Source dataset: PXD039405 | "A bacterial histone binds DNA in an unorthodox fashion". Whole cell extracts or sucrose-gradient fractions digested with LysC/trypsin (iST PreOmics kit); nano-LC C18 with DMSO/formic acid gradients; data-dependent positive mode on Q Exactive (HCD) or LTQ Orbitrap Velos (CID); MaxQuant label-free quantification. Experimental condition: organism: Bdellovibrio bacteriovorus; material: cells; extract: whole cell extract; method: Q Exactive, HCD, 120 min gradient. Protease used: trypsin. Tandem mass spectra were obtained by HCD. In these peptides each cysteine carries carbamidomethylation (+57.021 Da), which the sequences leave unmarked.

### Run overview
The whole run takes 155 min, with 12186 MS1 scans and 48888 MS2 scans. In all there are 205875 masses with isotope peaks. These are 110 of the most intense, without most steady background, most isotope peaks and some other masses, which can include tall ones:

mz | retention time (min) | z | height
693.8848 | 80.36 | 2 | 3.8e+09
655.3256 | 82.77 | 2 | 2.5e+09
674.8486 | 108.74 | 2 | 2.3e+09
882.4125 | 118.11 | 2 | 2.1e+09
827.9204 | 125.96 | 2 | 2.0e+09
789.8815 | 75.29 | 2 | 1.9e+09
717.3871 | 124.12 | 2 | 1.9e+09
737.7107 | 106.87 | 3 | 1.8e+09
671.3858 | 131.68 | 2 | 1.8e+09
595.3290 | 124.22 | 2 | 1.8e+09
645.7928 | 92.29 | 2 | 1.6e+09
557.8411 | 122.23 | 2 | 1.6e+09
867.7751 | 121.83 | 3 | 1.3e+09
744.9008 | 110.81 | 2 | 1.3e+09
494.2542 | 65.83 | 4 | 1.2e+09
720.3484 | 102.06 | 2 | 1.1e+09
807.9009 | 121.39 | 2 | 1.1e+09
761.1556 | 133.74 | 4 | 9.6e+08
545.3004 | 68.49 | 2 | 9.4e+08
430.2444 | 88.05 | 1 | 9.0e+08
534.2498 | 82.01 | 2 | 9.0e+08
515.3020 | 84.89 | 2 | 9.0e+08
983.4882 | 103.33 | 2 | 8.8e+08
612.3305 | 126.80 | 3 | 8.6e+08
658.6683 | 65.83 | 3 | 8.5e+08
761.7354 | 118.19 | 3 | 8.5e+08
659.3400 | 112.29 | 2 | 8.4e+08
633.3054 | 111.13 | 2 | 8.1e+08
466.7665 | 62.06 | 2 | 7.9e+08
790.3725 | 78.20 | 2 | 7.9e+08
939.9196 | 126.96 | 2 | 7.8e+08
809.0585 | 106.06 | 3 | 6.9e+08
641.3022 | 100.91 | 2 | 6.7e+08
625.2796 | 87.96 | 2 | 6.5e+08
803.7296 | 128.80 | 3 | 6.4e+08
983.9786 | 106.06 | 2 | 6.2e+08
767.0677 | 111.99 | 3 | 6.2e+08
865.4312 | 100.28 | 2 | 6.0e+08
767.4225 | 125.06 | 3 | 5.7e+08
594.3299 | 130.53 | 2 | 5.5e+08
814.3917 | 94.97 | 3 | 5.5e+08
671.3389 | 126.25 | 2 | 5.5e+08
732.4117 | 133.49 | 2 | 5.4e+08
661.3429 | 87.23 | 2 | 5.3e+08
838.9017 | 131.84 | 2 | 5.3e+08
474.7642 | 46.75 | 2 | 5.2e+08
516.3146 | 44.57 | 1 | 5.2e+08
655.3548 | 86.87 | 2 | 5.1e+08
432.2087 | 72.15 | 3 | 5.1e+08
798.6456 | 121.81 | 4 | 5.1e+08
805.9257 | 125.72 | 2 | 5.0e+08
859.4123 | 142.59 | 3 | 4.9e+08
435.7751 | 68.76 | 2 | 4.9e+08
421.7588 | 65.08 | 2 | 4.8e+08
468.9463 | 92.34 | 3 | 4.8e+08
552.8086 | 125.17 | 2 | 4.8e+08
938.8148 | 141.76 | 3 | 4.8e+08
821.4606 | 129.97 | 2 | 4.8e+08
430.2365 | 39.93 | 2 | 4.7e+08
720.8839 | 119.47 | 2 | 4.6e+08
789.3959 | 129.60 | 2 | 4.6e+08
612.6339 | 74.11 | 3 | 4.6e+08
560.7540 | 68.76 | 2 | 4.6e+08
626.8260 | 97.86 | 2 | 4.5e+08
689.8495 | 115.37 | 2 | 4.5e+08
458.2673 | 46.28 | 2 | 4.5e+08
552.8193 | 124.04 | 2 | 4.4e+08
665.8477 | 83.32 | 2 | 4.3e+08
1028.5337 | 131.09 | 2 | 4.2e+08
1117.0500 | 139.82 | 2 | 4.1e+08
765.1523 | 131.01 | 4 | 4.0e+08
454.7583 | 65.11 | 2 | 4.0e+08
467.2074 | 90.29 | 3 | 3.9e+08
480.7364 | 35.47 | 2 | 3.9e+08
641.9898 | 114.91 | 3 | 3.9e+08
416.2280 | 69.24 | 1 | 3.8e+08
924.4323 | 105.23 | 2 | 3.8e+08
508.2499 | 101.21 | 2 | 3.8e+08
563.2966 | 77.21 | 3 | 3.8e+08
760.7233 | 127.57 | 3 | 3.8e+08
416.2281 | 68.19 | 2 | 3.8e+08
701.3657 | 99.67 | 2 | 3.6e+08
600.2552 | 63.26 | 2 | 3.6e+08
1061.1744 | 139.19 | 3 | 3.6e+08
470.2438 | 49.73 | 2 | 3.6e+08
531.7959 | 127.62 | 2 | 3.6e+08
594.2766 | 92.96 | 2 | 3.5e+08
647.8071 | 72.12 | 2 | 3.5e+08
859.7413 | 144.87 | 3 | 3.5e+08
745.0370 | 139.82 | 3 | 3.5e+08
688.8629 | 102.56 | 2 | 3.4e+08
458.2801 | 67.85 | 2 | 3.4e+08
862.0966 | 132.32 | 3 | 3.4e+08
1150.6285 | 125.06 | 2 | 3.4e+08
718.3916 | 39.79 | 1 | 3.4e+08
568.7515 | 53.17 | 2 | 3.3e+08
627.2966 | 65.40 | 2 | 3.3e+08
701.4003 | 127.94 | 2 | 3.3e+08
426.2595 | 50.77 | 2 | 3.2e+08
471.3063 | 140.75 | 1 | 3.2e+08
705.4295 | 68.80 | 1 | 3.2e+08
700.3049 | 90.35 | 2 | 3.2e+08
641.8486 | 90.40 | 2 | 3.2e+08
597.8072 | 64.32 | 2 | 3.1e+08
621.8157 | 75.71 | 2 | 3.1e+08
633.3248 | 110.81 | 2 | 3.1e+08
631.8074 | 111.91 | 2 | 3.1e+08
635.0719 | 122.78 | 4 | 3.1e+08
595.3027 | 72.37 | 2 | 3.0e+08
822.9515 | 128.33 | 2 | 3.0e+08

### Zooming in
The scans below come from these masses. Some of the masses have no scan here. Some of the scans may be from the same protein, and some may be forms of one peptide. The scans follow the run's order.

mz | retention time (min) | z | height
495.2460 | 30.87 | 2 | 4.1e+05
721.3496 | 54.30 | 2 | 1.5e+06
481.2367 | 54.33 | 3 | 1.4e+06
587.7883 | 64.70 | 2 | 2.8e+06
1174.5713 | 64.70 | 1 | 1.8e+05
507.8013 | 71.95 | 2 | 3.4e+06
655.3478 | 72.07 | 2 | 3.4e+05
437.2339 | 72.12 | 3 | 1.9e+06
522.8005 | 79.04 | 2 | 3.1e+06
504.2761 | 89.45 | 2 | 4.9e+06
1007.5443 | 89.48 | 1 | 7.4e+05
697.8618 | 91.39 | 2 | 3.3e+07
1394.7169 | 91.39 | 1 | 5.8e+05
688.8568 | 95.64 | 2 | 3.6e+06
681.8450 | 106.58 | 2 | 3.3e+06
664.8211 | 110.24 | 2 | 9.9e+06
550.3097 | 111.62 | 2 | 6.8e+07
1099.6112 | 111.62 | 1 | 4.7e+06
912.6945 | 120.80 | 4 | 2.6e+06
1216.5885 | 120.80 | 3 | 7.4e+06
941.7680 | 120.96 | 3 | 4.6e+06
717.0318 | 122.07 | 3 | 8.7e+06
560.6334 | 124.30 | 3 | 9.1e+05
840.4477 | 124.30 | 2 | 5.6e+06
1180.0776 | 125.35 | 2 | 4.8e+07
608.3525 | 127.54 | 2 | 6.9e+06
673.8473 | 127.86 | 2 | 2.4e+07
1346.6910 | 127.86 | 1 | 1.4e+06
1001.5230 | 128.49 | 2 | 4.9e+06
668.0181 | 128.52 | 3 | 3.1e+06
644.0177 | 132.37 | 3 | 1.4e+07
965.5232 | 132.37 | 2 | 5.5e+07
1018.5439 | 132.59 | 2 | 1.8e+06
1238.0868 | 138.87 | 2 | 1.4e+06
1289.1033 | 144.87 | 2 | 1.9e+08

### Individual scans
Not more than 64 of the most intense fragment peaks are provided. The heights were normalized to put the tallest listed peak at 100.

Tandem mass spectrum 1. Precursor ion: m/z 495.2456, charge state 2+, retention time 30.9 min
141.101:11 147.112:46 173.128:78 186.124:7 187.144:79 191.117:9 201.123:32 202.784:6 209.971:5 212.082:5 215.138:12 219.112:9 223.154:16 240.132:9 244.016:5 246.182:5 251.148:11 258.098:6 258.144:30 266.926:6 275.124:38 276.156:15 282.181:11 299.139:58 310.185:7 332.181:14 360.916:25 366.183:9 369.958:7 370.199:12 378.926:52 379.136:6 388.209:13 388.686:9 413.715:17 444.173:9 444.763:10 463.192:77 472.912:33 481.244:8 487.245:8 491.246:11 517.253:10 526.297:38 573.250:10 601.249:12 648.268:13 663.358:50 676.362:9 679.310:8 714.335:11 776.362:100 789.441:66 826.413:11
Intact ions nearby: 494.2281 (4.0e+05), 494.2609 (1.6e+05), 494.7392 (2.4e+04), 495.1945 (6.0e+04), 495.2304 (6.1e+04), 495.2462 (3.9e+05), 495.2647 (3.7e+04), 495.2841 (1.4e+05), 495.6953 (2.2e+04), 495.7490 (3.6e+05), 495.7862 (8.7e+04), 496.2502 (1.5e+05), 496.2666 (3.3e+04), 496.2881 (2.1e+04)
Proposed peptides:
- YYHHIEK [high, 99%]
Source protein: DNA ligase (ligA, Q6MRL9)
Peak identities: 147.11: y1, 258.14: y2-H2O, 276.16: y2, 299.14: a2, 332.18: y5++, 388.21: internal HHI, 413.72: y6++, 517.25: internal HHIE, 526.30: y4, 601.25: b4, 663.36: y5, 714.34: b5, 826.41: y6

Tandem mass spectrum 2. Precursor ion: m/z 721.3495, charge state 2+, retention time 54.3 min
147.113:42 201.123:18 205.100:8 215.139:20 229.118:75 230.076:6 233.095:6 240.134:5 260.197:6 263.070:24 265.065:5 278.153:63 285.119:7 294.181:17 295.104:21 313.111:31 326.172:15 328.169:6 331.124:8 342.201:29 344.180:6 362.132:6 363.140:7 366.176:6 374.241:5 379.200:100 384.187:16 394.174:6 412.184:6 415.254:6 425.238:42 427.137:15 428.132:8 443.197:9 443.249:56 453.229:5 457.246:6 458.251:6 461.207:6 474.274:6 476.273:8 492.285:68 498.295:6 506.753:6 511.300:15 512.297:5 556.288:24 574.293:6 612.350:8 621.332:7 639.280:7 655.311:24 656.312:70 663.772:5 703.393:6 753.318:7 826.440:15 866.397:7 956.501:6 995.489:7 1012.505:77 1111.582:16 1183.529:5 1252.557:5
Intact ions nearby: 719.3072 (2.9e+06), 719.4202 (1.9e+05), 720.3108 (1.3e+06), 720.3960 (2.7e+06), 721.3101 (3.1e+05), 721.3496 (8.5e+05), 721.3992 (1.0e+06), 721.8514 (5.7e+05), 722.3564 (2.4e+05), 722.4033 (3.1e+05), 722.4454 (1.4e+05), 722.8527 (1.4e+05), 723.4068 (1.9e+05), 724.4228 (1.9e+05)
Proposed peptides:
- GDGTVGEDVTHNIK [high, 99%]
Source protein: DNA ligase (ligA, Q6MRL9)
Peak identities: 147.11: y1, 230.08: b3, 260.20: y2, 313.11: b4-H2O, 331.12: b4, 374.24: y3, 412.18: b5-H2O, 506.75: y9++, 511.30: y4, 556.29: y10++, 612.35: y5, 639.28: b13-H2O++, 826.44: y7, 995.49: y9-NH3, 1012.51: y9, 1111.58: y10

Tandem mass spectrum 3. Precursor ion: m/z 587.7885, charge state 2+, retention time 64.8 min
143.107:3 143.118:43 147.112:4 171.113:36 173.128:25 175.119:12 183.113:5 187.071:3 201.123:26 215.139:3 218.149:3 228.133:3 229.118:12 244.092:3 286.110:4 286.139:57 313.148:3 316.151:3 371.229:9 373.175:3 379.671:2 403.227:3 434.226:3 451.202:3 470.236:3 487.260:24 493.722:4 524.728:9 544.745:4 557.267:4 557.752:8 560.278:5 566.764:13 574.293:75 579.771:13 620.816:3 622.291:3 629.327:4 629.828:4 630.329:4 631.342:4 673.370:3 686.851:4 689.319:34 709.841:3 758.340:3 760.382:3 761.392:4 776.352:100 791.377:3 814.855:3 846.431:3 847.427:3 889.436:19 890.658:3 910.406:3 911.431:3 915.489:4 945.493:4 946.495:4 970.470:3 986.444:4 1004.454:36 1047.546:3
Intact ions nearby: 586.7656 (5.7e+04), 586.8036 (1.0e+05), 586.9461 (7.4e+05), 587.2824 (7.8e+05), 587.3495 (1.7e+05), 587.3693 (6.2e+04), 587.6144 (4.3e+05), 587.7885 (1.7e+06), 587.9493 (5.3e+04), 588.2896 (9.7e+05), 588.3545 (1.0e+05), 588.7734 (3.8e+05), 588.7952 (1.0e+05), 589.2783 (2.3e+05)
Proposed peptides:
- GLDLSDSPSQR [high, 99%]
Source protein: DNA ligase (ligA, Q6MRL9)
Peak identities: 143.12: a2, 171.11: b2, 173.13: internal LS-CO, 175.12: y1, 183.11: internal LS-H2O, 201.12: internal LS, 229.12: internal LD, 286.14: b3, 313.15: internal PSQ, 316.15: internal DLS, 379.67: y7-H2O++, 470.24: y4-NH3, 487.26: y4, 557.27: y5-NH3, 574.29: y5, 689.32: y6, 758.34: y7-H2O, 776.35: y7, 889.44: y8, 986.44: y9-H2O, 1004.45: y9

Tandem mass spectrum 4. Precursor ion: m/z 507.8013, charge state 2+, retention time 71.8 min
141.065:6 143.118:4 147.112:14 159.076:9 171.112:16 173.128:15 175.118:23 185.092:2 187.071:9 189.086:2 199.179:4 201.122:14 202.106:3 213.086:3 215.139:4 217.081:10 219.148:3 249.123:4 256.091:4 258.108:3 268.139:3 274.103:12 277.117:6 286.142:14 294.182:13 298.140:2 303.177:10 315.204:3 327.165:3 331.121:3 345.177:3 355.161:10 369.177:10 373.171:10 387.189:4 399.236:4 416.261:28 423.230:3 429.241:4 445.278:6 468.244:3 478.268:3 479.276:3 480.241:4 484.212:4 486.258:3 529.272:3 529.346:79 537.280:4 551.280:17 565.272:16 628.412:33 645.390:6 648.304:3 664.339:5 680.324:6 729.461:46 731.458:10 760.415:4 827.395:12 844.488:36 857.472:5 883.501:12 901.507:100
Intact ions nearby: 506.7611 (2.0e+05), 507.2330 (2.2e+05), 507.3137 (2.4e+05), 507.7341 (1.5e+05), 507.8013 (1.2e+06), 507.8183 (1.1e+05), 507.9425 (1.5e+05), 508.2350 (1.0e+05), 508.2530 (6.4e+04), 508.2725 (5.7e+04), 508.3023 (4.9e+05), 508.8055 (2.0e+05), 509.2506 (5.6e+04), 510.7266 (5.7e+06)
Proposed peptides:
- IGDTVIIQR [high, 99%]
Source protein: DNA ligase (ligA, Q6MRL9)
Peak identities: 143.12: a2, 171.11: b2, 173.13: internal TV-CO, 175.12: y1, 189.09: internal DT-CO, 201.12: internal TV, 217.08: internal DT, 256.09: internal GDT-H2O, 274.10: internal GDT, 286.14: b3, 303.18: y2, 369.18: b4-H2O, 373.17: internal GDTV, 387.19: b4, 399.24: y3-NH3, 416.26: y3, 468.24: b5-H2O, 486.26: b5, 529.35: y4, 628.41: y5, 729.46: y6, 844.49: y7, 883.50: y8-H2O, 901.51: y8
Probable co-eluting peptide: GEFEAGEFK [z=2] - 147.11: y1, 187.07: b2, 294.18: y2, 480.24: y4, 551.28: y5, 680.32: y6, 827.40: y7

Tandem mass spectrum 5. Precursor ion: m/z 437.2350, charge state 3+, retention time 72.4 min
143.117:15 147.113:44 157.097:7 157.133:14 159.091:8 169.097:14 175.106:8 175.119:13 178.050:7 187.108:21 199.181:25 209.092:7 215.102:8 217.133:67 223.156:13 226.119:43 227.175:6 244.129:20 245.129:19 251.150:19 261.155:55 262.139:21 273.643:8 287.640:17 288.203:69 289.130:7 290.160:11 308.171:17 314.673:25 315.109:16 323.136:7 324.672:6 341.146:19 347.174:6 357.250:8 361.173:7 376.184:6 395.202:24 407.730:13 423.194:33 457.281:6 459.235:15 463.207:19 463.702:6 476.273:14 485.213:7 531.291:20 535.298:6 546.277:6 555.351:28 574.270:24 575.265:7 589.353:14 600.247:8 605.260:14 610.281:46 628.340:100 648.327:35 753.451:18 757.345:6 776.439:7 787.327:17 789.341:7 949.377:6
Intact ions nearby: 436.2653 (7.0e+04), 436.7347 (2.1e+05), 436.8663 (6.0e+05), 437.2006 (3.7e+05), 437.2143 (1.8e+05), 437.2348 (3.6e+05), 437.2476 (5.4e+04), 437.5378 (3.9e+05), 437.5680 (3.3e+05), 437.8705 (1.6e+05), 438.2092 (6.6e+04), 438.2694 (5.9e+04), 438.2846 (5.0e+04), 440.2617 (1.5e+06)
Proposed peptides:
- HLADHFLTIDK [high, 99%]
Source protein: DNA ligase (ligA, Q6MRL9)
Peak identities: 147.11: y1, 223.16: a2, 244.13: y2-H2O, 251.15: b2, 262.14: y2, 287.64: b5++, 361.17: b6++, 459.24: b8-H2O++, 476.27: y4, 546.28: a5, 574.27: b5, 589.35: y5

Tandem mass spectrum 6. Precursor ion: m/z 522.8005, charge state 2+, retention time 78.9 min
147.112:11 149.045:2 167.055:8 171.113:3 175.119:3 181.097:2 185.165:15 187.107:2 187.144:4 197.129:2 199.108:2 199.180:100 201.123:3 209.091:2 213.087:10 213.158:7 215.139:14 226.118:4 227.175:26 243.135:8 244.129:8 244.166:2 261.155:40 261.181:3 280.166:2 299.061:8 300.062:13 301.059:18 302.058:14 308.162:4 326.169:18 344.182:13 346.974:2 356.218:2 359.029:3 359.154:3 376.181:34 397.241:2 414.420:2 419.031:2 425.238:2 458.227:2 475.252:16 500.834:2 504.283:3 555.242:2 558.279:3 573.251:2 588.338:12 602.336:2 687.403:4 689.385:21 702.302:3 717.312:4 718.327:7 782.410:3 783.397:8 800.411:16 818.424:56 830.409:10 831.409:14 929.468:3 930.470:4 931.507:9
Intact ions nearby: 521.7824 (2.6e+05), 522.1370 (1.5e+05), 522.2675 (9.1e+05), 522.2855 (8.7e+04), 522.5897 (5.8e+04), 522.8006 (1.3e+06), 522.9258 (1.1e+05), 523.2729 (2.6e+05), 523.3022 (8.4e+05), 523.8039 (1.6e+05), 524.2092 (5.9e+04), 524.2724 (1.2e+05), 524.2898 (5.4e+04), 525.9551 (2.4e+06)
Proposed peptides:
- LIETLVDNK [high, 99%]
Source protein: DNA ligase (ligA, Q6MRL9)
Peak identities: 147.11: y1, 185.17: internal LV-CO, 187.14: internal TL-CO, 197.13: internal TL-H2O, 199.18: a2, 213.16: internal LV, 215.14: internal TL, 227.18: b2, 243.14: internal IE, 244.13: y2-NH3, 261.16: y2, 326.17: internal IET-H2O, 344.18: internal IET, 356.22: b3, 359.15: y3-NH3, 376.18: y3, 458.23: y4-NH3, 475.25: y4, 588.34: y5, 689.39: y6, 800.41: y7-H2O, 818.42: y7, 931.51: y8

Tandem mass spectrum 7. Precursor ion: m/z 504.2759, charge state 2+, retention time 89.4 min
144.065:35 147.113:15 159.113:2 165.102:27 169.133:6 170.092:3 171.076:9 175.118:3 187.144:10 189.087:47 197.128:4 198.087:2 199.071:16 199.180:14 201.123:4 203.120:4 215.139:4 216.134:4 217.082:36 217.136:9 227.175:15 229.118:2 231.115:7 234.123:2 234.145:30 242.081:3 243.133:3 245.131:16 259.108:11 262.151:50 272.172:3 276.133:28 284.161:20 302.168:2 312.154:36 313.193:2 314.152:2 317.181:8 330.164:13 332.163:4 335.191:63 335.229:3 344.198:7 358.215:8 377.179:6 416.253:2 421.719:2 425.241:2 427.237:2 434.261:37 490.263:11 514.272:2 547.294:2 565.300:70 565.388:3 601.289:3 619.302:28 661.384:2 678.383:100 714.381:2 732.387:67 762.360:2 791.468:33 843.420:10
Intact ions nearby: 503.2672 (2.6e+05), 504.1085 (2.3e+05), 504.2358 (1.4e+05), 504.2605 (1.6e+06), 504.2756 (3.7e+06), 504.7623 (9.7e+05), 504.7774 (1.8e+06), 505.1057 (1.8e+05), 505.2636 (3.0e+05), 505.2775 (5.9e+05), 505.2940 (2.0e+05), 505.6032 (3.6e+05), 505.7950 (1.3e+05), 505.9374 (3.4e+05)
Proposed peptides:
- DTILMVTSK [high, 99%]
Source protein: DNA gyrase subunit A (gyrA, Q6MRR7)
Peak identities: 147.11: y1, 187.14: internal TI-CO, 189.09: a2, 197.13: internal TI-H2O, 199.07: b2-H2O, 199.18: internal IL-CO, 201.12: internal VT, 203.12: internal MV-CO, 215.14: internal TI, 216.13: y2-H2O, 217.08: b2, 217.14: internal LM-CO, 227.18: internal IL, 231.12: internal MV, 234.15: y2, 245.13: internal LM, 302.17: a3, 312.15: b3-H2O, 314.15: internal MVT-H2O, 317.18: y3-H2O, 330.16: b3, 332.16: internal MVT, 335.19: y3, 344.20: internal LMV, 358.22: internal ILM, 416.25: y4-H2O, 425.24: b4-H2O, 434.26: y4, 547.29: y5-H2O, 565.30: y5, 678.38: y6, 791.47: y7, 843.42: b8-H2O
Probable co-eluting peptide: FQIEIDSR [z=2] - 175.12: y1, 262.15: y2, 276.13: b2, 377.18: y3, 490.26: y4, 619.30: y5, 732.39: y6

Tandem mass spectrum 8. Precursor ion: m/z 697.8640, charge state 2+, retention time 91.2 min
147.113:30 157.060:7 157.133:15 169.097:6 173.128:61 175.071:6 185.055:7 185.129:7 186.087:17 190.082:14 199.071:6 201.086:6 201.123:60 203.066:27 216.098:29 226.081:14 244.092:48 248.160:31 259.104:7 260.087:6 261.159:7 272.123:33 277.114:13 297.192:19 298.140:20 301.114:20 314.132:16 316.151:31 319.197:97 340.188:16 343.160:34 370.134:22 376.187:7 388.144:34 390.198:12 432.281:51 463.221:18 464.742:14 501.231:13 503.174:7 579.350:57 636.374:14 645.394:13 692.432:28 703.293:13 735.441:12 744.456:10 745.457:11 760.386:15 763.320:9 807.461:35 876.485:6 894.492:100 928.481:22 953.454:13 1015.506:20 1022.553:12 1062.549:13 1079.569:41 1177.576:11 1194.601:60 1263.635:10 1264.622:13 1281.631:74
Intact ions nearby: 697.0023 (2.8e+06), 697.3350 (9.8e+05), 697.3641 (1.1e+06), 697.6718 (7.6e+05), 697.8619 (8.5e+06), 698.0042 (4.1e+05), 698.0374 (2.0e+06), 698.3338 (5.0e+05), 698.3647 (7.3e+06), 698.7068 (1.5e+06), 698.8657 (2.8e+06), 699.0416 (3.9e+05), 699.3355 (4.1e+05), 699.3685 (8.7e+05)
Proposed peptides:
- ISDGQSDIFIATK [high, 99%]
Source protein: DNA gyrase subunit A (gyrA, Q6MRR7)
Peak identities: 147.11: y1, 157.13: internal IA-CO, 173.13: a2, 175.07: internal SD-CO, 185.06: internal SD-H2O, 185.13: internal IA, 186.09: internal GQ, 201.12: b2, 203.07: internal SD, 216.10: internal QS, 248.16: y2, 260.09: internal SDG, 261.16: internal IF, 298.14: b3-H2O, 301.11: internal DGQ, 316.15: b3, 319.20: y3, 376.19: internal DIF, 388.14: internal SDGQ, 432.28: y4, 463.22: internal SDIF, 501.23: b5, 579.35: y5, 692.43: y6, 703.29: b7, 807.46: y7, 876.49: y8-H2O, 894.49: y8, 1022.55: y9, 1062.55: y10-NH3, 1079.57: y10, 1177.58: y11-NH3, 1194.60: y11, 1263.64: y12-H2O, 1281.63: y12

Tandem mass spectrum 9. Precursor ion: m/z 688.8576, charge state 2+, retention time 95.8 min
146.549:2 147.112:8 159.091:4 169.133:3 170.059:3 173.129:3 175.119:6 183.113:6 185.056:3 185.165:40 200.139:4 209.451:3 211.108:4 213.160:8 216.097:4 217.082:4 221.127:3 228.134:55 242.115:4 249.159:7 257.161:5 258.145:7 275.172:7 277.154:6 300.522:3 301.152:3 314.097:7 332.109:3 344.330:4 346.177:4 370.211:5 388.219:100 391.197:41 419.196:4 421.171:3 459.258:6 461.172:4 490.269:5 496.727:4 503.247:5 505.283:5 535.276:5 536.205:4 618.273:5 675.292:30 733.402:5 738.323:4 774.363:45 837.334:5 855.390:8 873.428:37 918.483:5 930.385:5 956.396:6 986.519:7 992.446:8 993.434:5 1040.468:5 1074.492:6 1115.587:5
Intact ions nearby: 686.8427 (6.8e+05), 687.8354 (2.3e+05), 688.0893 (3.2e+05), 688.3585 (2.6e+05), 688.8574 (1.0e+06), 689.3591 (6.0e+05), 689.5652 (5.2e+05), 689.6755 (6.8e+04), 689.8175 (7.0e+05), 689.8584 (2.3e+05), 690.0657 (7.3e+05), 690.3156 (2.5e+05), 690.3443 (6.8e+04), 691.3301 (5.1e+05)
Proposed peptides:
- LNYLVVGDDPGSK [high, 99%]
Source protein: DNA ligase (ligA, Q6MRL9)
Peak identities: 147.11: y1, 185.17: internal LV-CO, 200.14: a2, 211.11: b2-NH3, 213.16: internal LV, 228.13: b2, 242.12: internal PGS, 249.16: internal YL-CO, 277.15: internal YL, 370.21: y4-H2O, 388.22: y4, 391.20: b3, 490.27: internal NYLV, 503.25: y5, 618.27: y6, 675.29: y7, 774.36: y8, 873.43: y9, 986.52: y10

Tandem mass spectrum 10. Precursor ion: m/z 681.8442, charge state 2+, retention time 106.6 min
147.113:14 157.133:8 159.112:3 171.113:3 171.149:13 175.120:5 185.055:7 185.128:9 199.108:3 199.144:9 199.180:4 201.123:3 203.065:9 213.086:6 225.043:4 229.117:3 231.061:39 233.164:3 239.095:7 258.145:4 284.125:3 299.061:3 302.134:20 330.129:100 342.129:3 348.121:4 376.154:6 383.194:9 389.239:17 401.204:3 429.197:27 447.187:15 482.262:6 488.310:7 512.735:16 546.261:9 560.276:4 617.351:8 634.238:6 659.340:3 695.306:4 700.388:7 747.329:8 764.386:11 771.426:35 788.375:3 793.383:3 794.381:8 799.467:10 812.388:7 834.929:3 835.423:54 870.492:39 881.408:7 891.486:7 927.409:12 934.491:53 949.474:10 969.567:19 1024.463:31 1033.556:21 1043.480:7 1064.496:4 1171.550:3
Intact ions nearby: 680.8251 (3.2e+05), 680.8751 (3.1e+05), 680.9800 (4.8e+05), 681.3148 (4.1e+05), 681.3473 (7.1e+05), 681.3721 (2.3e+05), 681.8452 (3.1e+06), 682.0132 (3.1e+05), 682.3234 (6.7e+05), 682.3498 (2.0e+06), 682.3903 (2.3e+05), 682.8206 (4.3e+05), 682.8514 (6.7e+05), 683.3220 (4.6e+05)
Proposed peptides:
- DDVVVAM(ox)EVLEK [high, 99%]
Source protein: DNA gyrase subunit A (gyrA, Q6MRR7)
Peak identities: 147.11: y1, 171.11: internal VA, 171.15: internal VV-CO, 199.14: internal VV, 201.12: internal EV-CO, 203.07: a2, 229.12: internal EV, 231.06: b2, 258.15: y2-H2O, 302.13: a3, 330.13: b3, 348.12: internal AM(ox)E, 376.15: internal M(ox)EV, 389.24: y3, 401.20: a4, 429.20: b4, 447.19: internal VAM(ox)E, 488.31: y4, 617.35: y5, 700.39: y6-CH4SO, 764.39: y6, 771.43: y7-CH4SO, 835.42: y7, 870.49: y8-CH4SO, 934.49: y8, 969.57: y9-CH4SO, 1033.56: y9

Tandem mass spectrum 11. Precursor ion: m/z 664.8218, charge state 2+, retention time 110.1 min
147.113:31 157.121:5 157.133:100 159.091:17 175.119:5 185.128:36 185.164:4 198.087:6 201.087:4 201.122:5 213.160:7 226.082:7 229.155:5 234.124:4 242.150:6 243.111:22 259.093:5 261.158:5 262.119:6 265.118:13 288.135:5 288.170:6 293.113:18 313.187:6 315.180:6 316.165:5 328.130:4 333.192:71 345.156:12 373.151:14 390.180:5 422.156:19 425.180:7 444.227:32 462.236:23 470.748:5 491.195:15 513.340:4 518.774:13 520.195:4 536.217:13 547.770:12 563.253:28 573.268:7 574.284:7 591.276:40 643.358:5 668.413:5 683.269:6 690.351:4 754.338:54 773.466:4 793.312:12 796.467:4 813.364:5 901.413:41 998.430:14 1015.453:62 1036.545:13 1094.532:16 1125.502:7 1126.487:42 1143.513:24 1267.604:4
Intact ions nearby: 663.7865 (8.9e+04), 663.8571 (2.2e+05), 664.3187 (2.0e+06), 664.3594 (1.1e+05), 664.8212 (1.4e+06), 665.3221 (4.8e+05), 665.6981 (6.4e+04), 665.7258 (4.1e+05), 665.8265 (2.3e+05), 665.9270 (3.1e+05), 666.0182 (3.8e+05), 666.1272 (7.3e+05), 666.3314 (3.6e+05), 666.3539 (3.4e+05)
Proposed peptides: unassigned

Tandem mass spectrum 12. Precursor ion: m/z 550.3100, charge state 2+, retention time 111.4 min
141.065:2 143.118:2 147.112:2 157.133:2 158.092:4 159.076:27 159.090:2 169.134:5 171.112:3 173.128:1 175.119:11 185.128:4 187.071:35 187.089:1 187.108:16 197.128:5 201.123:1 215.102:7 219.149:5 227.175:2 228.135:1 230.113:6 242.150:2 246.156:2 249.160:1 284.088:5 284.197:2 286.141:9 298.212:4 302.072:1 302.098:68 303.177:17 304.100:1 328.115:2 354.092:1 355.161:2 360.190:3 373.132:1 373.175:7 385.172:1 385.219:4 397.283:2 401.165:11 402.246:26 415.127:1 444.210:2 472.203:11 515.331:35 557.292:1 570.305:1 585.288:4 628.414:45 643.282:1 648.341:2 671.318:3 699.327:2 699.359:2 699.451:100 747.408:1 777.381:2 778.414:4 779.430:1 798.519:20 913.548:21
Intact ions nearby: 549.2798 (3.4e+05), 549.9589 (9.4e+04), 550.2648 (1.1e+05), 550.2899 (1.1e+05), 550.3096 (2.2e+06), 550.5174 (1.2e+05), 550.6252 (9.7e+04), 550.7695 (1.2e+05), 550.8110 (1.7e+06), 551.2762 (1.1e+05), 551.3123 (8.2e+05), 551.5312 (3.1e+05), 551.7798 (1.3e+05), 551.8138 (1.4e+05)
Proposed peptides:
- DADVALLVGAR [fairly high, 90%]
- LQDDLGLVAR [very low, 5%]
Peak identities (top candidate): 143.12: internal VA-CO, 157.13: internal AL-CO, 158.09: y1-NH3, 159.08: a2, 171.11: internal VA, 175.12: y1, 185.13: internal AL, 187.07: b2, 187.11: internal DV-CO, 215.10: internal DV, 227.18: internal LL, 228.14: internal VGA, 246.16: y2, 284.09: b3-H2O, 284.20: internal VAL, 286.14: internal ADV, 298.21: internal ALL, 302.10: b3, 303.18: y3, 385.22: y4-NH3, 397.28: internal VALL, 401.17: b4, 402.25: y4, 444.21: a5, 472.20: b5, 515.33: y5, 557.29: a6, 585.29: b6, 628.41: y6, 699.45: y7, 779.43: b8-H2O, 798.52: y8, 913.55: y9

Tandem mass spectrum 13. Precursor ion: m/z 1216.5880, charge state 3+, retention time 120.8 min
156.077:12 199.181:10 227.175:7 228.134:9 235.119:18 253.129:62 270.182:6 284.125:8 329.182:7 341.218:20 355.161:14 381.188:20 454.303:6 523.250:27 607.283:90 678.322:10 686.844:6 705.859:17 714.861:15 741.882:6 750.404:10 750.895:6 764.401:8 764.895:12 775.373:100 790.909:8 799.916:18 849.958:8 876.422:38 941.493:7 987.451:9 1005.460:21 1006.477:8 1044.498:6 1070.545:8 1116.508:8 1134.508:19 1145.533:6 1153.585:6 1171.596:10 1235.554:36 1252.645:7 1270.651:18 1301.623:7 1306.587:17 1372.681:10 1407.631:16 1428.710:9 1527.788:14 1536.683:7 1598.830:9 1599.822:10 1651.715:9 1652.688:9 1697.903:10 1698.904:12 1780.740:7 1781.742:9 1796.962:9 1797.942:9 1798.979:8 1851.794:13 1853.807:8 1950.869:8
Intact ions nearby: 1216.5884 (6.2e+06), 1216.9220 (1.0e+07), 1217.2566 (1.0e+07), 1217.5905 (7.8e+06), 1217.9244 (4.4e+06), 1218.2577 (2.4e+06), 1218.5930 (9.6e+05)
Proposed peptides:
- LINIDEKDETVTGVAVVAEDETATEETPAPEGAPH [high, 99%]
Source protein: DNA gyrase subunit A (gyrA, Q6MRR7)
Peak identities: 156.08: y1, 199.18: a2, 227.18: b2, 228.13: internal IN, 235.12: y2-H2O, 253.13: y2, 270.18: internal VAV, 284.13: internal PEG, 329.18: internal TGVA, 341.22: b3, 355.16: internal APEG, 381.19: y4, 454.30: b4, 523.25: internal PAPEGA, 607.28: y6, 678.32: y7, 705.86: b13-H2O++, 714.86: b13++, 764.40: b14++, 775.37: y8, 790.91: b15-H2O++, 799.92: b15++, 876.42: y9, 941.49: b8, 987.45: y10-H2O, 1005.46: y10, 1070.55: b9, 1116.51: y11-H2O, 1134.51: y11, 1153.59: b10-H2O, 1171.60: b10, 1235.55: y12, 1252.65: b11-H2O, 1270.65: b11, 1306.59: y13, 1407.63: y14, 1428.71: b13, 1527.79: b14, 1536.68: y15, 1598.83: b15, 1599.82: b15 M+1, 1651.72: y16, 1697.90: b16, 1698.90: b16 M+1, 1780.74: y17, 1781.74: y17 M+1, 1796.96: b17, 1851.79: y18, 1950.87: y19

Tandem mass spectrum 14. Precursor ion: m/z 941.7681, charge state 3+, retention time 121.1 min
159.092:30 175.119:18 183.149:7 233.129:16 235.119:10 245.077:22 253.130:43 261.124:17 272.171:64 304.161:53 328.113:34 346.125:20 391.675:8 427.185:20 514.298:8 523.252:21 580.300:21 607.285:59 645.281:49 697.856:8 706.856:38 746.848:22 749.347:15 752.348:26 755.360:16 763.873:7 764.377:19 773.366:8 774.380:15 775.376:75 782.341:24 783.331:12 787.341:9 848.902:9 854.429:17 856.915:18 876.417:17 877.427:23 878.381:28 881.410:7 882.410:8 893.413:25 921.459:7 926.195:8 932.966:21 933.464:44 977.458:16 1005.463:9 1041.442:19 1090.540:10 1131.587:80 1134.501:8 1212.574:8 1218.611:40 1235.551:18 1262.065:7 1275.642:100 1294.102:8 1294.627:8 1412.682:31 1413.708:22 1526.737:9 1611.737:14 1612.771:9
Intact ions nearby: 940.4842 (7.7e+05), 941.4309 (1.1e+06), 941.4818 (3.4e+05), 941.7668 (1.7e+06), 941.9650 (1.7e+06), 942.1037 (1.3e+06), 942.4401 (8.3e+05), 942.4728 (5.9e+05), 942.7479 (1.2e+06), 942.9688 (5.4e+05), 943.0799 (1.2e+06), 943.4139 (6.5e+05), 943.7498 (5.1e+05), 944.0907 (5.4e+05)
Proposed peptides:
- DETVTGVAVVAEDETATEETPAPEGAPH at M+1 [fairly high, 90%]
Source protein: DNA gyrase subunit A (gyrA, Q6MRR7)
Peak identities: 235.12: y2-H2O, 245.08: b2, 253.13: y2, 328.11: b3-H2O, 346.13: b3, 427.19: b4-H2O, 523.25: internal PAPEGA, 607.29: y6, 755.36: b8-H2O, 773.37: b8, 775.38: y8, 854.43: b9-H2O, 876.42: y9, 877.43: y9 M+1, 1005.46: y10, 1134.50: y11, 1235.55: y12

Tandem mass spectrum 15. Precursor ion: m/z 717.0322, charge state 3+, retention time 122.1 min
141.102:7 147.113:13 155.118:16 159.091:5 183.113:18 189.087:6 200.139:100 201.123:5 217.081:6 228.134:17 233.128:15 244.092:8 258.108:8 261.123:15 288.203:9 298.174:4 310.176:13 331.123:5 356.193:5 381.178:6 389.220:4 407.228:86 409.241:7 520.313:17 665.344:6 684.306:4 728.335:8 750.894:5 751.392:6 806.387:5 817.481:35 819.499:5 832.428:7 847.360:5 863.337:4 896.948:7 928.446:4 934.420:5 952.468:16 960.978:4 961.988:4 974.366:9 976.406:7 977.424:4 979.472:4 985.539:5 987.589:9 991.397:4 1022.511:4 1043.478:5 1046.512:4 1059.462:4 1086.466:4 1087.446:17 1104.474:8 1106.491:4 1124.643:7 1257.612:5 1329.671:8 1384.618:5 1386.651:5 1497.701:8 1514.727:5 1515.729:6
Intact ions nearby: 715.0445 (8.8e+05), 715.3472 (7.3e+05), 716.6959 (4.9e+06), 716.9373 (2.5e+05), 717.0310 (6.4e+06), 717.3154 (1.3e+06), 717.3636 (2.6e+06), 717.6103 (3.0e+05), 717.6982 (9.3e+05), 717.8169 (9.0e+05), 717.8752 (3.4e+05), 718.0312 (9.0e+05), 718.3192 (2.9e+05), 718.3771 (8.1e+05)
Proposed peptides:
- NIQEYFNDHGIPTVLPYK at M+1 [high, 99%]
Source protein: DNA ligase (ligA, Q6MRL9)
Peak identities: 147.11: y1, 183.11: internal TV-H2O, 200.14: a2, 201.12: internal TV, 228.13: b2, 233.13: internal PY-CO, 258.11: internal QE, 261.12: internal PY, 298.17: internal PTV, 310.18: y2, 356.19: b3, 389.22: y3-H2O, 407.23: y3, 409.24: y7++, 520.31: y4, 750.89: y13++, 751.39: y13++ M+1, 817.48: y7, 832.43: y14++, 896.95: y15++, 952.47: y16-NH3++, 960.98: y16++, 987.59: y9, 1124.64: y10

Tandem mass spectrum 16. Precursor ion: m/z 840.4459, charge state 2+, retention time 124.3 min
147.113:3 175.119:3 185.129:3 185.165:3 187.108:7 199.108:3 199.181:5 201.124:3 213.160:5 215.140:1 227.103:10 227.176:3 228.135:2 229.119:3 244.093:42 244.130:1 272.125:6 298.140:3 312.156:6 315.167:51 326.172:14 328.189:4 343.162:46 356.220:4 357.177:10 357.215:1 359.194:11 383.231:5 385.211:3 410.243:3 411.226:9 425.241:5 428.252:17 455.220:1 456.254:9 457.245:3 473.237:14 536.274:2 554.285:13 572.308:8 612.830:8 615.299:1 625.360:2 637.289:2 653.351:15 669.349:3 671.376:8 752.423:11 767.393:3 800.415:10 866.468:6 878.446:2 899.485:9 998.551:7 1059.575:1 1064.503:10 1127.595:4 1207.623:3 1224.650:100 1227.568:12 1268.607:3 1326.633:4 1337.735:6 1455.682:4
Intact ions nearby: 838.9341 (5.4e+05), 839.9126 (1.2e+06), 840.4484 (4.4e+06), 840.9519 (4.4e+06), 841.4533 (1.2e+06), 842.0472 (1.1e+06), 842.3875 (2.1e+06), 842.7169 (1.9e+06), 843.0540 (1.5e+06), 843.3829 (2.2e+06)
Proposed peptides:
- AGDVIPEVVEVVNPDK [high, 99%]
Source protein: DNA ligase (ligA, Q6MRL9)
Peak identities: 147.11: y1, 185.17: internal VI-CO, 199.11: internal PE-CO, 201.12: internal EV-CO, 213.16: internal VI, 227.10: internal PE, 229.12: internal EV, 244.09: b3, 244.13: y2-H2O, 272.13: internal GDV, 315.17: a4, 326.17: internal PEV, 328.19: internal DVI, 343.16: b4, 359.19: y3, 385.21: internal GDVI, 410.24: internal VVNP, 425.24: internal DVIP, 455.22: y4-H2O, 473.24: y4, 554.29: internal PEVVE, 572.31: y5, 612.83: y11++, 653.35: internal PEVVEV, 671.38: y6, 800.42: y7, 899.49: y8, 998.55: y9, 1127.60: y10, 1207.62: y11-NH3, 1224.65: y11, 1337.74: y12
Probable co-eluting peptide: ILEVYGELQGEFER [z=2] - 175.12: y1, 227.18: b2, 356.22: b3, 1064.50: y9, 1227.57: y10, 1326.63: y11, 1455.68: y12

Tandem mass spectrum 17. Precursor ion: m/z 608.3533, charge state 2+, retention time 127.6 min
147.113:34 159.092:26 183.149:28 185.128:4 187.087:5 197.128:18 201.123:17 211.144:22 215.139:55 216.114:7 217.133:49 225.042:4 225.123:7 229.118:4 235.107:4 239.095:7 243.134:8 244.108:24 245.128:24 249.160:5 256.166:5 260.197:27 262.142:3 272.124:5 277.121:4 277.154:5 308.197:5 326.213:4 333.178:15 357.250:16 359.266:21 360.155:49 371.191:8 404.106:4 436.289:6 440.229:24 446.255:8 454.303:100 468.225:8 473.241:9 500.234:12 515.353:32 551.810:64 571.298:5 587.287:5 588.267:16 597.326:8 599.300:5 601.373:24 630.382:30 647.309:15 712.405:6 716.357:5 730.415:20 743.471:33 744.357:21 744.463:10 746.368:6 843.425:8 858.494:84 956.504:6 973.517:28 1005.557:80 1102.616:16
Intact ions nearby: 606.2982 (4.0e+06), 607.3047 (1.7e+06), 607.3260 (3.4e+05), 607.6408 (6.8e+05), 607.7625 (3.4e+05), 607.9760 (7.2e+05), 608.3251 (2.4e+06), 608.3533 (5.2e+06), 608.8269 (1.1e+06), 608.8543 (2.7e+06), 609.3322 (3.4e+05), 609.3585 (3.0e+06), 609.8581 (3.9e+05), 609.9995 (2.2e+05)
Proposed peptides:
- LPFDIDGVVIK [high, 99%]
Source protein: DNA ligase (ligA, Q6MRL9)
Peak identities: 147.11: y1, 183.15: a2, 201.12: internal DI-CO, 211.14: b2, 217.13: internal PF-CO, 229.12: internal DI, 245.13: internal PF, 256.17: internal GVV, 260.20: y2, 272.12: internal DGV, 359.27: y3, 360.16: internal PFD, 371.19: internal DGVV, 473.24: b4, 515.35: y5, 551.81: y10++, 588.27: internal PFDID, 630.38: y6, 743.47: y7, 858.49: y8, 956.50: b9, 1005.56: y9, 1102.62: y10

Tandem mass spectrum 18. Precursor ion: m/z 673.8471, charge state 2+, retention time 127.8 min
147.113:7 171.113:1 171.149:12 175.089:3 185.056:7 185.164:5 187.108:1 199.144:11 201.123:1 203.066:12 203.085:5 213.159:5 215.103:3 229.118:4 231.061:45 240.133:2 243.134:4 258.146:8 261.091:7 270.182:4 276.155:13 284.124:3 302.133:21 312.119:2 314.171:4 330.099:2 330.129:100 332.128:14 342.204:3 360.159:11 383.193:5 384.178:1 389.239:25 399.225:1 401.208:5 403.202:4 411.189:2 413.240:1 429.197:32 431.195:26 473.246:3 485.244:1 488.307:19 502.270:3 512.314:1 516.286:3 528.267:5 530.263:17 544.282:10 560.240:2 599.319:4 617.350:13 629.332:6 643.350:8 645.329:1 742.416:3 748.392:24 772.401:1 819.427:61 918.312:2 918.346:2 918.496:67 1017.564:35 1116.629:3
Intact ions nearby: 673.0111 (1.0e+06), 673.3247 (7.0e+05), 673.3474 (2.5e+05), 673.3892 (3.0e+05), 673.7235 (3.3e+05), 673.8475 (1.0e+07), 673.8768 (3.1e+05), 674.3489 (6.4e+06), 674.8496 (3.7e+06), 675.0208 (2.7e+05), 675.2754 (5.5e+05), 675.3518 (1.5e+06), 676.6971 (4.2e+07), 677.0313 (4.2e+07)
Against scan 10, this peptide measures about 15.99 Da lighter. Recurring here: scan 10's b2, b3, b4, y1, y3, y4 and y5. Moved by the same mass: that scan's y6 to 748.39, y7 to 819.43, y8 to 918.50, y9 to 1017.56.
Proposed peptides:
- DDVVVAMEVLEK [high, 99%]
Source protein: DNA gyrase subunit A (gyrA, Q6MRR7)
Peak identities: 147.11: y1, 171.11: internal VA, 171.15: internal VV-CO, 175.09: internal AM-CO, 185.16: internal VL-CO, 187.11: internal DV-CO, 199.14: internal VV, 201.12: internal EV-CO, 203.07: a2, 203.09: internal AM, 213.16: internal VL, 215.10: internal DV, 229.12: internal EV, 231.06: b2, 243.13: internal LE, 258.15: y2-H2O, 261.09: internal ME, 270.18: internal VVA, 276.16: y2, 302.13: a3, 312.12: b3-H2O, 314.17: internal DVV, 330.13: b3, 332.13: internal AME, 342.20: internal EVL, 360.16: internal MEV, 389.24: y3, 401.21: y7-H2O++, 411.19: b4-H2O, 413.24: internal DVVV, 429.20: b4, 431.20: internal VAME, 473.25: internal MEVL, 488.31: y4, 528.27: b5, 617.35: y5, 748.39: y6, 819.43: y7, 918.50: y8, 1017.56: y9, 1116.63: y10

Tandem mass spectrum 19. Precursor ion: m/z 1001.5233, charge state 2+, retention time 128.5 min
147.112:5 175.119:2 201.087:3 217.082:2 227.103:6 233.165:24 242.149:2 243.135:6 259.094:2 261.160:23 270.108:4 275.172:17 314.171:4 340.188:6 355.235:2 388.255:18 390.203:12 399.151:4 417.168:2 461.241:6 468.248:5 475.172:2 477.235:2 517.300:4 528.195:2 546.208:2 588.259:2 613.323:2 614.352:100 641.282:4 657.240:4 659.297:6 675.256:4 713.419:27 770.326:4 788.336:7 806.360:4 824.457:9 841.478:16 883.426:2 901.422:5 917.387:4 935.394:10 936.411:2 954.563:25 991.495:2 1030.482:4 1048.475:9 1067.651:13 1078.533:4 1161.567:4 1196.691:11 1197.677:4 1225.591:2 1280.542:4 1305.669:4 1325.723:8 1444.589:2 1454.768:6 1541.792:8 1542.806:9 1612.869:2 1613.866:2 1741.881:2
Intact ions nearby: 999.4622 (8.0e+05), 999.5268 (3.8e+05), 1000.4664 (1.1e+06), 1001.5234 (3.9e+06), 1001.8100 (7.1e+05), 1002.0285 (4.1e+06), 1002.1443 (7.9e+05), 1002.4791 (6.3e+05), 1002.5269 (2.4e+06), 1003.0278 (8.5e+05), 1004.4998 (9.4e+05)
Proposed peptides:
- FLEASEEELLQVPEIGAK [high, 99%]
Source protein: DNA ligase (ligA, Q6MRL9)
Peak identities: 147.11: y1, 201.09: internal EA, 217.08: internal SE, 227.10: internal PE, 233.17: a2, 242.15: internal LQ, 243.14: internal LE, 259.09: internal EE, 261.16: b2, 275.17: y3, 314.17: internal LEA, 340.19: internal PEI, 355.24: internal LLQ, 388.26: y4, 390.20: b3, 461.24: b4, 468.25: internal PEIGA, 517.30: y5, 614.35: y6, 659.30: b6-H2O, 713.42: y7, 788.34: b7-H2O, 806.36: b7, 824.46: y8-NH3, 841.48: y8, 917.39: b8-H2O, 935.39: b8, 954.56: y9, 1030.48: b9-H2O, 1048.48: b9, 1067.65: y10, 1161.57: b10, 1196.69: y11, 1325.72: y12, 1454.77: y13, 1541.79: y14, 1542.81: y14 M+1, 1741.88: y16

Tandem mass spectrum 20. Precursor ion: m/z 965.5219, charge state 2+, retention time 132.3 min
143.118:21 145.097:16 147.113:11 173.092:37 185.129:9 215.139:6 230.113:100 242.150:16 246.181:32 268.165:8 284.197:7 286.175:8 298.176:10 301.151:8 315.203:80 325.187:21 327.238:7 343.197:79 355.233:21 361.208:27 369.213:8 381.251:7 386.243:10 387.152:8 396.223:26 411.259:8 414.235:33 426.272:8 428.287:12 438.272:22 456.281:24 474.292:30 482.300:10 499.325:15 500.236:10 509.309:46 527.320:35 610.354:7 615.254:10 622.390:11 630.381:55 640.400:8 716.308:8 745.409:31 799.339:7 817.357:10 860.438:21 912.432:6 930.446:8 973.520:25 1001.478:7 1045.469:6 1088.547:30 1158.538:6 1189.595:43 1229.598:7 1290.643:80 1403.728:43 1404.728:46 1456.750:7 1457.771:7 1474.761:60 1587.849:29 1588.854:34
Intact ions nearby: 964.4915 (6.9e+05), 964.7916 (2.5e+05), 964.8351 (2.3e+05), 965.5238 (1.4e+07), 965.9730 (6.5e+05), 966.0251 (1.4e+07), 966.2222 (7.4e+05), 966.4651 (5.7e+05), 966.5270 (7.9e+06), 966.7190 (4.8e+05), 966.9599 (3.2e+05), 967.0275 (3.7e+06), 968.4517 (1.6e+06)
Proposed peptides:
- TAGIIALTTDLDDGVIDVK [high, 99%]
Source protein: DNA gyrase subunit A (gyrA, Q6MRR7)
Peak identities: 145.10: a2, 147.11: y1, 173.09: b2, 185.13: internal IA, 215.14: internal LT, 230.11: b3, 242.15: internal AGI, 246.18: y2, 268.17: internal ALT-H2O, 284.20: internal GII, 286.18: internal ALT, 315.20: a4, 325.19: b4-H2O, 343.20: b4, 355.23: internal AGII, 361.21: y3, 387.15: internal DDGV, 428.29: a5, 438.27: b5-H2O, 456.28: b5, 474.29: y4, 499.33: a6, 509.31: b6-H2O, 527.32: b6, 622.39: b7-H2O, 630.38: y6, 640.40: b7, 745.41: y7, 860.44: y8, 973.52: y9, 1088.55: y10, 1189.60: y11, 1290.64: y12, 1403.73: y13, 1404.73: y13 M+1, 1456.75: b15, 1474.76: y14, 1587.85: y15, 1588.85: y15 M+1

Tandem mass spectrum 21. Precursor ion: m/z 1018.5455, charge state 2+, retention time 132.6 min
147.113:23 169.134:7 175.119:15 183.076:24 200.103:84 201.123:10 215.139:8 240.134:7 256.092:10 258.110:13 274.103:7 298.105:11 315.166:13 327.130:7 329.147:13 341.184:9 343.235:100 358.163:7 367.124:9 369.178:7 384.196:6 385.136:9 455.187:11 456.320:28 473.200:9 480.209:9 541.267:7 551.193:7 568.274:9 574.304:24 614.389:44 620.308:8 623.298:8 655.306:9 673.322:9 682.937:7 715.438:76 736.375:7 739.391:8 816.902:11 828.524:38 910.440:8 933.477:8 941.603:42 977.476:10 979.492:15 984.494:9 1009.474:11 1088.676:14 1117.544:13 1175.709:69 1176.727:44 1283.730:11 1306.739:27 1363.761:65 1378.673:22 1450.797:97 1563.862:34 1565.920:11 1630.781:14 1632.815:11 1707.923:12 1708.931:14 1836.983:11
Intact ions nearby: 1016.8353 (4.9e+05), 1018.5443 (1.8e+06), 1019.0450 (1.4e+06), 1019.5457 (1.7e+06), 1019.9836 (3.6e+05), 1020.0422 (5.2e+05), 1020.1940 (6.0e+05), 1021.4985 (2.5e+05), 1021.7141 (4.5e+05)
Proposed peptides:
- AQEGSLSGMSFLITGTLPVK [high, 99%]
Source protein: DNA ligase (ligA, Q6MRL9)
Peak identities: 147.11: y1, 183.08: b2-NH3, 200.10: b2, 201.12: internal SL, 215.14: internal IT, 256.09: internal EGS-H2O, 258.11: internal QE, 274.10: internal EGS, 329.15: b3, 343.24: y3, 455.19: b5-H2O, 456.32: y4, 473.20: b5, 568.27: b6-H2O, 614.39: y6, 655.31: b7-H2O, 673.32: b7, 715.44: y7, 828.52: y8, 941.60: y9, 1088.68: y10, 1175.71: y11, 1306.74: y12, 1363.76: y13, 1450.80: y14, 1563.86: y15, 1707.92: y17, 1708.93: y17 M+1, 1836.98: y18

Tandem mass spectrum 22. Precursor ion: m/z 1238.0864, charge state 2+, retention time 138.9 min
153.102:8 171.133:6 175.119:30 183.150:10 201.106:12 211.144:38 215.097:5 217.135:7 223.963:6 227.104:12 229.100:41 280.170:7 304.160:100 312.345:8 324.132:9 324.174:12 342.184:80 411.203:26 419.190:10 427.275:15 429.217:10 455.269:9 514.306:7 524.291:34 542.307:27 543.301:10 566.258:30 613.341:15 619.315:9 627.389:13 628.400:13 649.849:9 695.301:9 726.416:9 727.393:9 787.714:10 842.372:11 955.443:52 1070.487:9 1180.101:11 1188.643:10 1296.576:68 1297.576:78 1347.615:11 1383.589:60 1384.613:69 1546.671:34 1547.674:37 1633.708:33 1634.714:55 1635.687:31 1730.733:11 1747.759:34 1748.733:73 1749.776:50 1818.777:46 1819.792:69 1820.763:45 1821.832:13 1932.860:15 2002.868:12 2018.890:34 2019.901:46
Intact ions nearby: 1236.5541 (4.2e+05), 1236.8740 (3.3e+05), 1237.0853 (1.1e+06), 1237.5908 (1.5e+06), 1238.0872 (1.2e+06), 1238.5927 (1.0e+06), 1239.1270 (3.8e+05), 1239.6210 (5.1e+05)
Proposed peptides:
- LPMLSLANSYSPEDIFEFDER at M+2 [fairly high, 90%]
- LPMLSLAN(deam)SYSPEDIFEFDER at M+1 [very low, 5%]
Source protein: DNA ligase (ligA, Q6MRL9)
Peak identities (top candidate): 175.12: y1, 183.15: a2, 201.11: internal PM-CO, 211.14: b2, 227.10: internal PE, 229.10: internal PM, 304.16: y2, 324.17: b3-H2O, 342.18: b3, 419.19: y3, 427.28: a4, 429.22: internal PMLS, 455.27: b4, 514.31: a5, 524.29: b5-H2O, 542.31: b5, 566.26: y4, 613.34: internal PMLSLA, 695.30: y5, 726.42: b7, 842.37: y6, 955.44: y7, 1070.49: y8, 1296.58: y10, 1297.58: y10 M+1, 1383.59: y11, 1546.67: y12, 1547.67: y12 M+1, 1633.71: y13, 1634.71: y13 M+1, 1730.73: y14-NH3, 1747.76: y14, 1818.78: y15, 1819.79: y15 M+1, 2018.89: y17, 2019.90: y17 M+1

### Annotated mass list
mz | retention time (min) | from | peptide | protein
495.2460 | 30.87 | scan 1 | YYHHIEK | ligA
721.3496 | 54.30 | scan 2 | GDGTVGEDVTHNIK | ligA
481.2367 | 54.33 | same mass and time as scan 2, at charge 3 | GDGTVGEDVTHNIK | ligA
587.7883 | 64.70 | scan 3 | GLDLSDSPSQR | ligA
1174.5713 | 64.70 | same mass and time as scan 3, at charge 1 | GLDLSDSPSQR | ligA
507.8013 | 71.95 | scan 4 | IGDTVIIQR | ligA
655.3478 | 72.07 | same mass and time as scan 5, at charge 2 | HLADHFLTIDK | ligA
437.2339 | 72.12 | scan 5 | HLADHFLTIDK | ligA
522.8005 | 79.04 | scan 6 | LIETLVDNK | ligA
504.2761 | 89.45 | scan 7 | DTILMVTSK | gyrA
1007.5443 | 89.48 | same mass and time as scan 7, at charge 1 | DTILMVTSK | gyrA
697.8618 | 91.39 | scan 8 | ISDGQSDIFIATK | gyrA
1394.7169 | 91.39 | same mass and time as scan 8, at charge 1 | ISDGQSDIFIATK | gyrA
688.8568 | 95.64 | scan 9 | LNYLVVGDDPGSK | ligA
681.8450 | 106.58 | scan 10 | DDVVVAM(ox)EVLEK | gyrA
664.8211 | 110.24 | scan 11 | no label | -
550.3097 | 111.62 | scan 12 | DADVALLVGAR | -
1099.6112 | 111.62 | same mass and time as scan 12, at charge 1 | DADVALLVGAR | -
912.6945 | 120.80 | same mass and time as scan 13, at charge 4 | LINIDEKDETVTGVAVVAEDETATEETPAPEGAPH | gyrA
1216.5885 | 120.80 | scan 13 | LINIDEKDETVTGVAVVAEDETATEETPAPEGAPH | gyrA
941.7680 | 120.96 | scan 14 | DETVTGVAVVAEDETATEETPAPEGAPH at M+1 | gyrA
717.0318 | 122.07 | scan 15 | NIQEYFNDHGIPTVLPYK at M+1 | ligA
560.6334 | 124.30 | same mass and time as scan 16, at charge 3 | AGDVIPEVVEVVNPDK | ligA
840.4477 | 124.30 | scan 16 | AGDVIPEVVEVVNPDK | ligA
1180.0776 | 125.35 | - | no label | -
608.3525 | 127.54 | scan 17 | LPFDIDGVVIK | ligA
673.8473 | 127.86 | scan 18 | DDVVVAMEVLEK | gyrA
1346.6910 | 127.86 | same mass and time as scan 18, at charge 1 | DDVVVAMEVLEK | gyrA
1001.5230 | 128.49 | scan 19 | FLEASEEELLQVPEIGAK | ligA
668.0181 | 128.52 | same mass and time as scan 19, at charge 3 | FLEASEEELLQVPEIGAK | ligA
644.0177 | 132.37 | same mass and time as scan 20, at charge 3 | TAGIIALTTDLDDGVIDVK | gyrA
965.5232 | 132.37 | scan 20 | TAGIIALTTDLDDGVIDVK | gyrA
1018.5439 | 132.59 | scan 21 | AQEGSLSGMSFLITGTLPVK | ligA
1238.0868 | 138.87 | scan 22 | LPMLSLANSYSPEDIFEFDER at M+2 | ligA
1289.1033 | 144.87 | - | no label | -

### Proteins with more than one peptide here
- Scans 1, 2, 3, 4, 5, 6, 9, 15, 16, 17, 19, 21 and 22: 13 peptides of DNA ligase (ligA, Q6MRL9). These scans cover residues 67-77, 93-113, 153-166, 256-273, 289-295, 300-310, 391-415, 478-486, 547-575, 609-628 and 651-663 of its 684 residues.
- Scans 7, 8, 10, 13, 14, 18 and 20: 6 peptides of DNA gyrase subunit A (gyrA, Q6MRR7). These scans cover residues 635-666, 696-707, 711-719 and 793-827 of its 827 residues.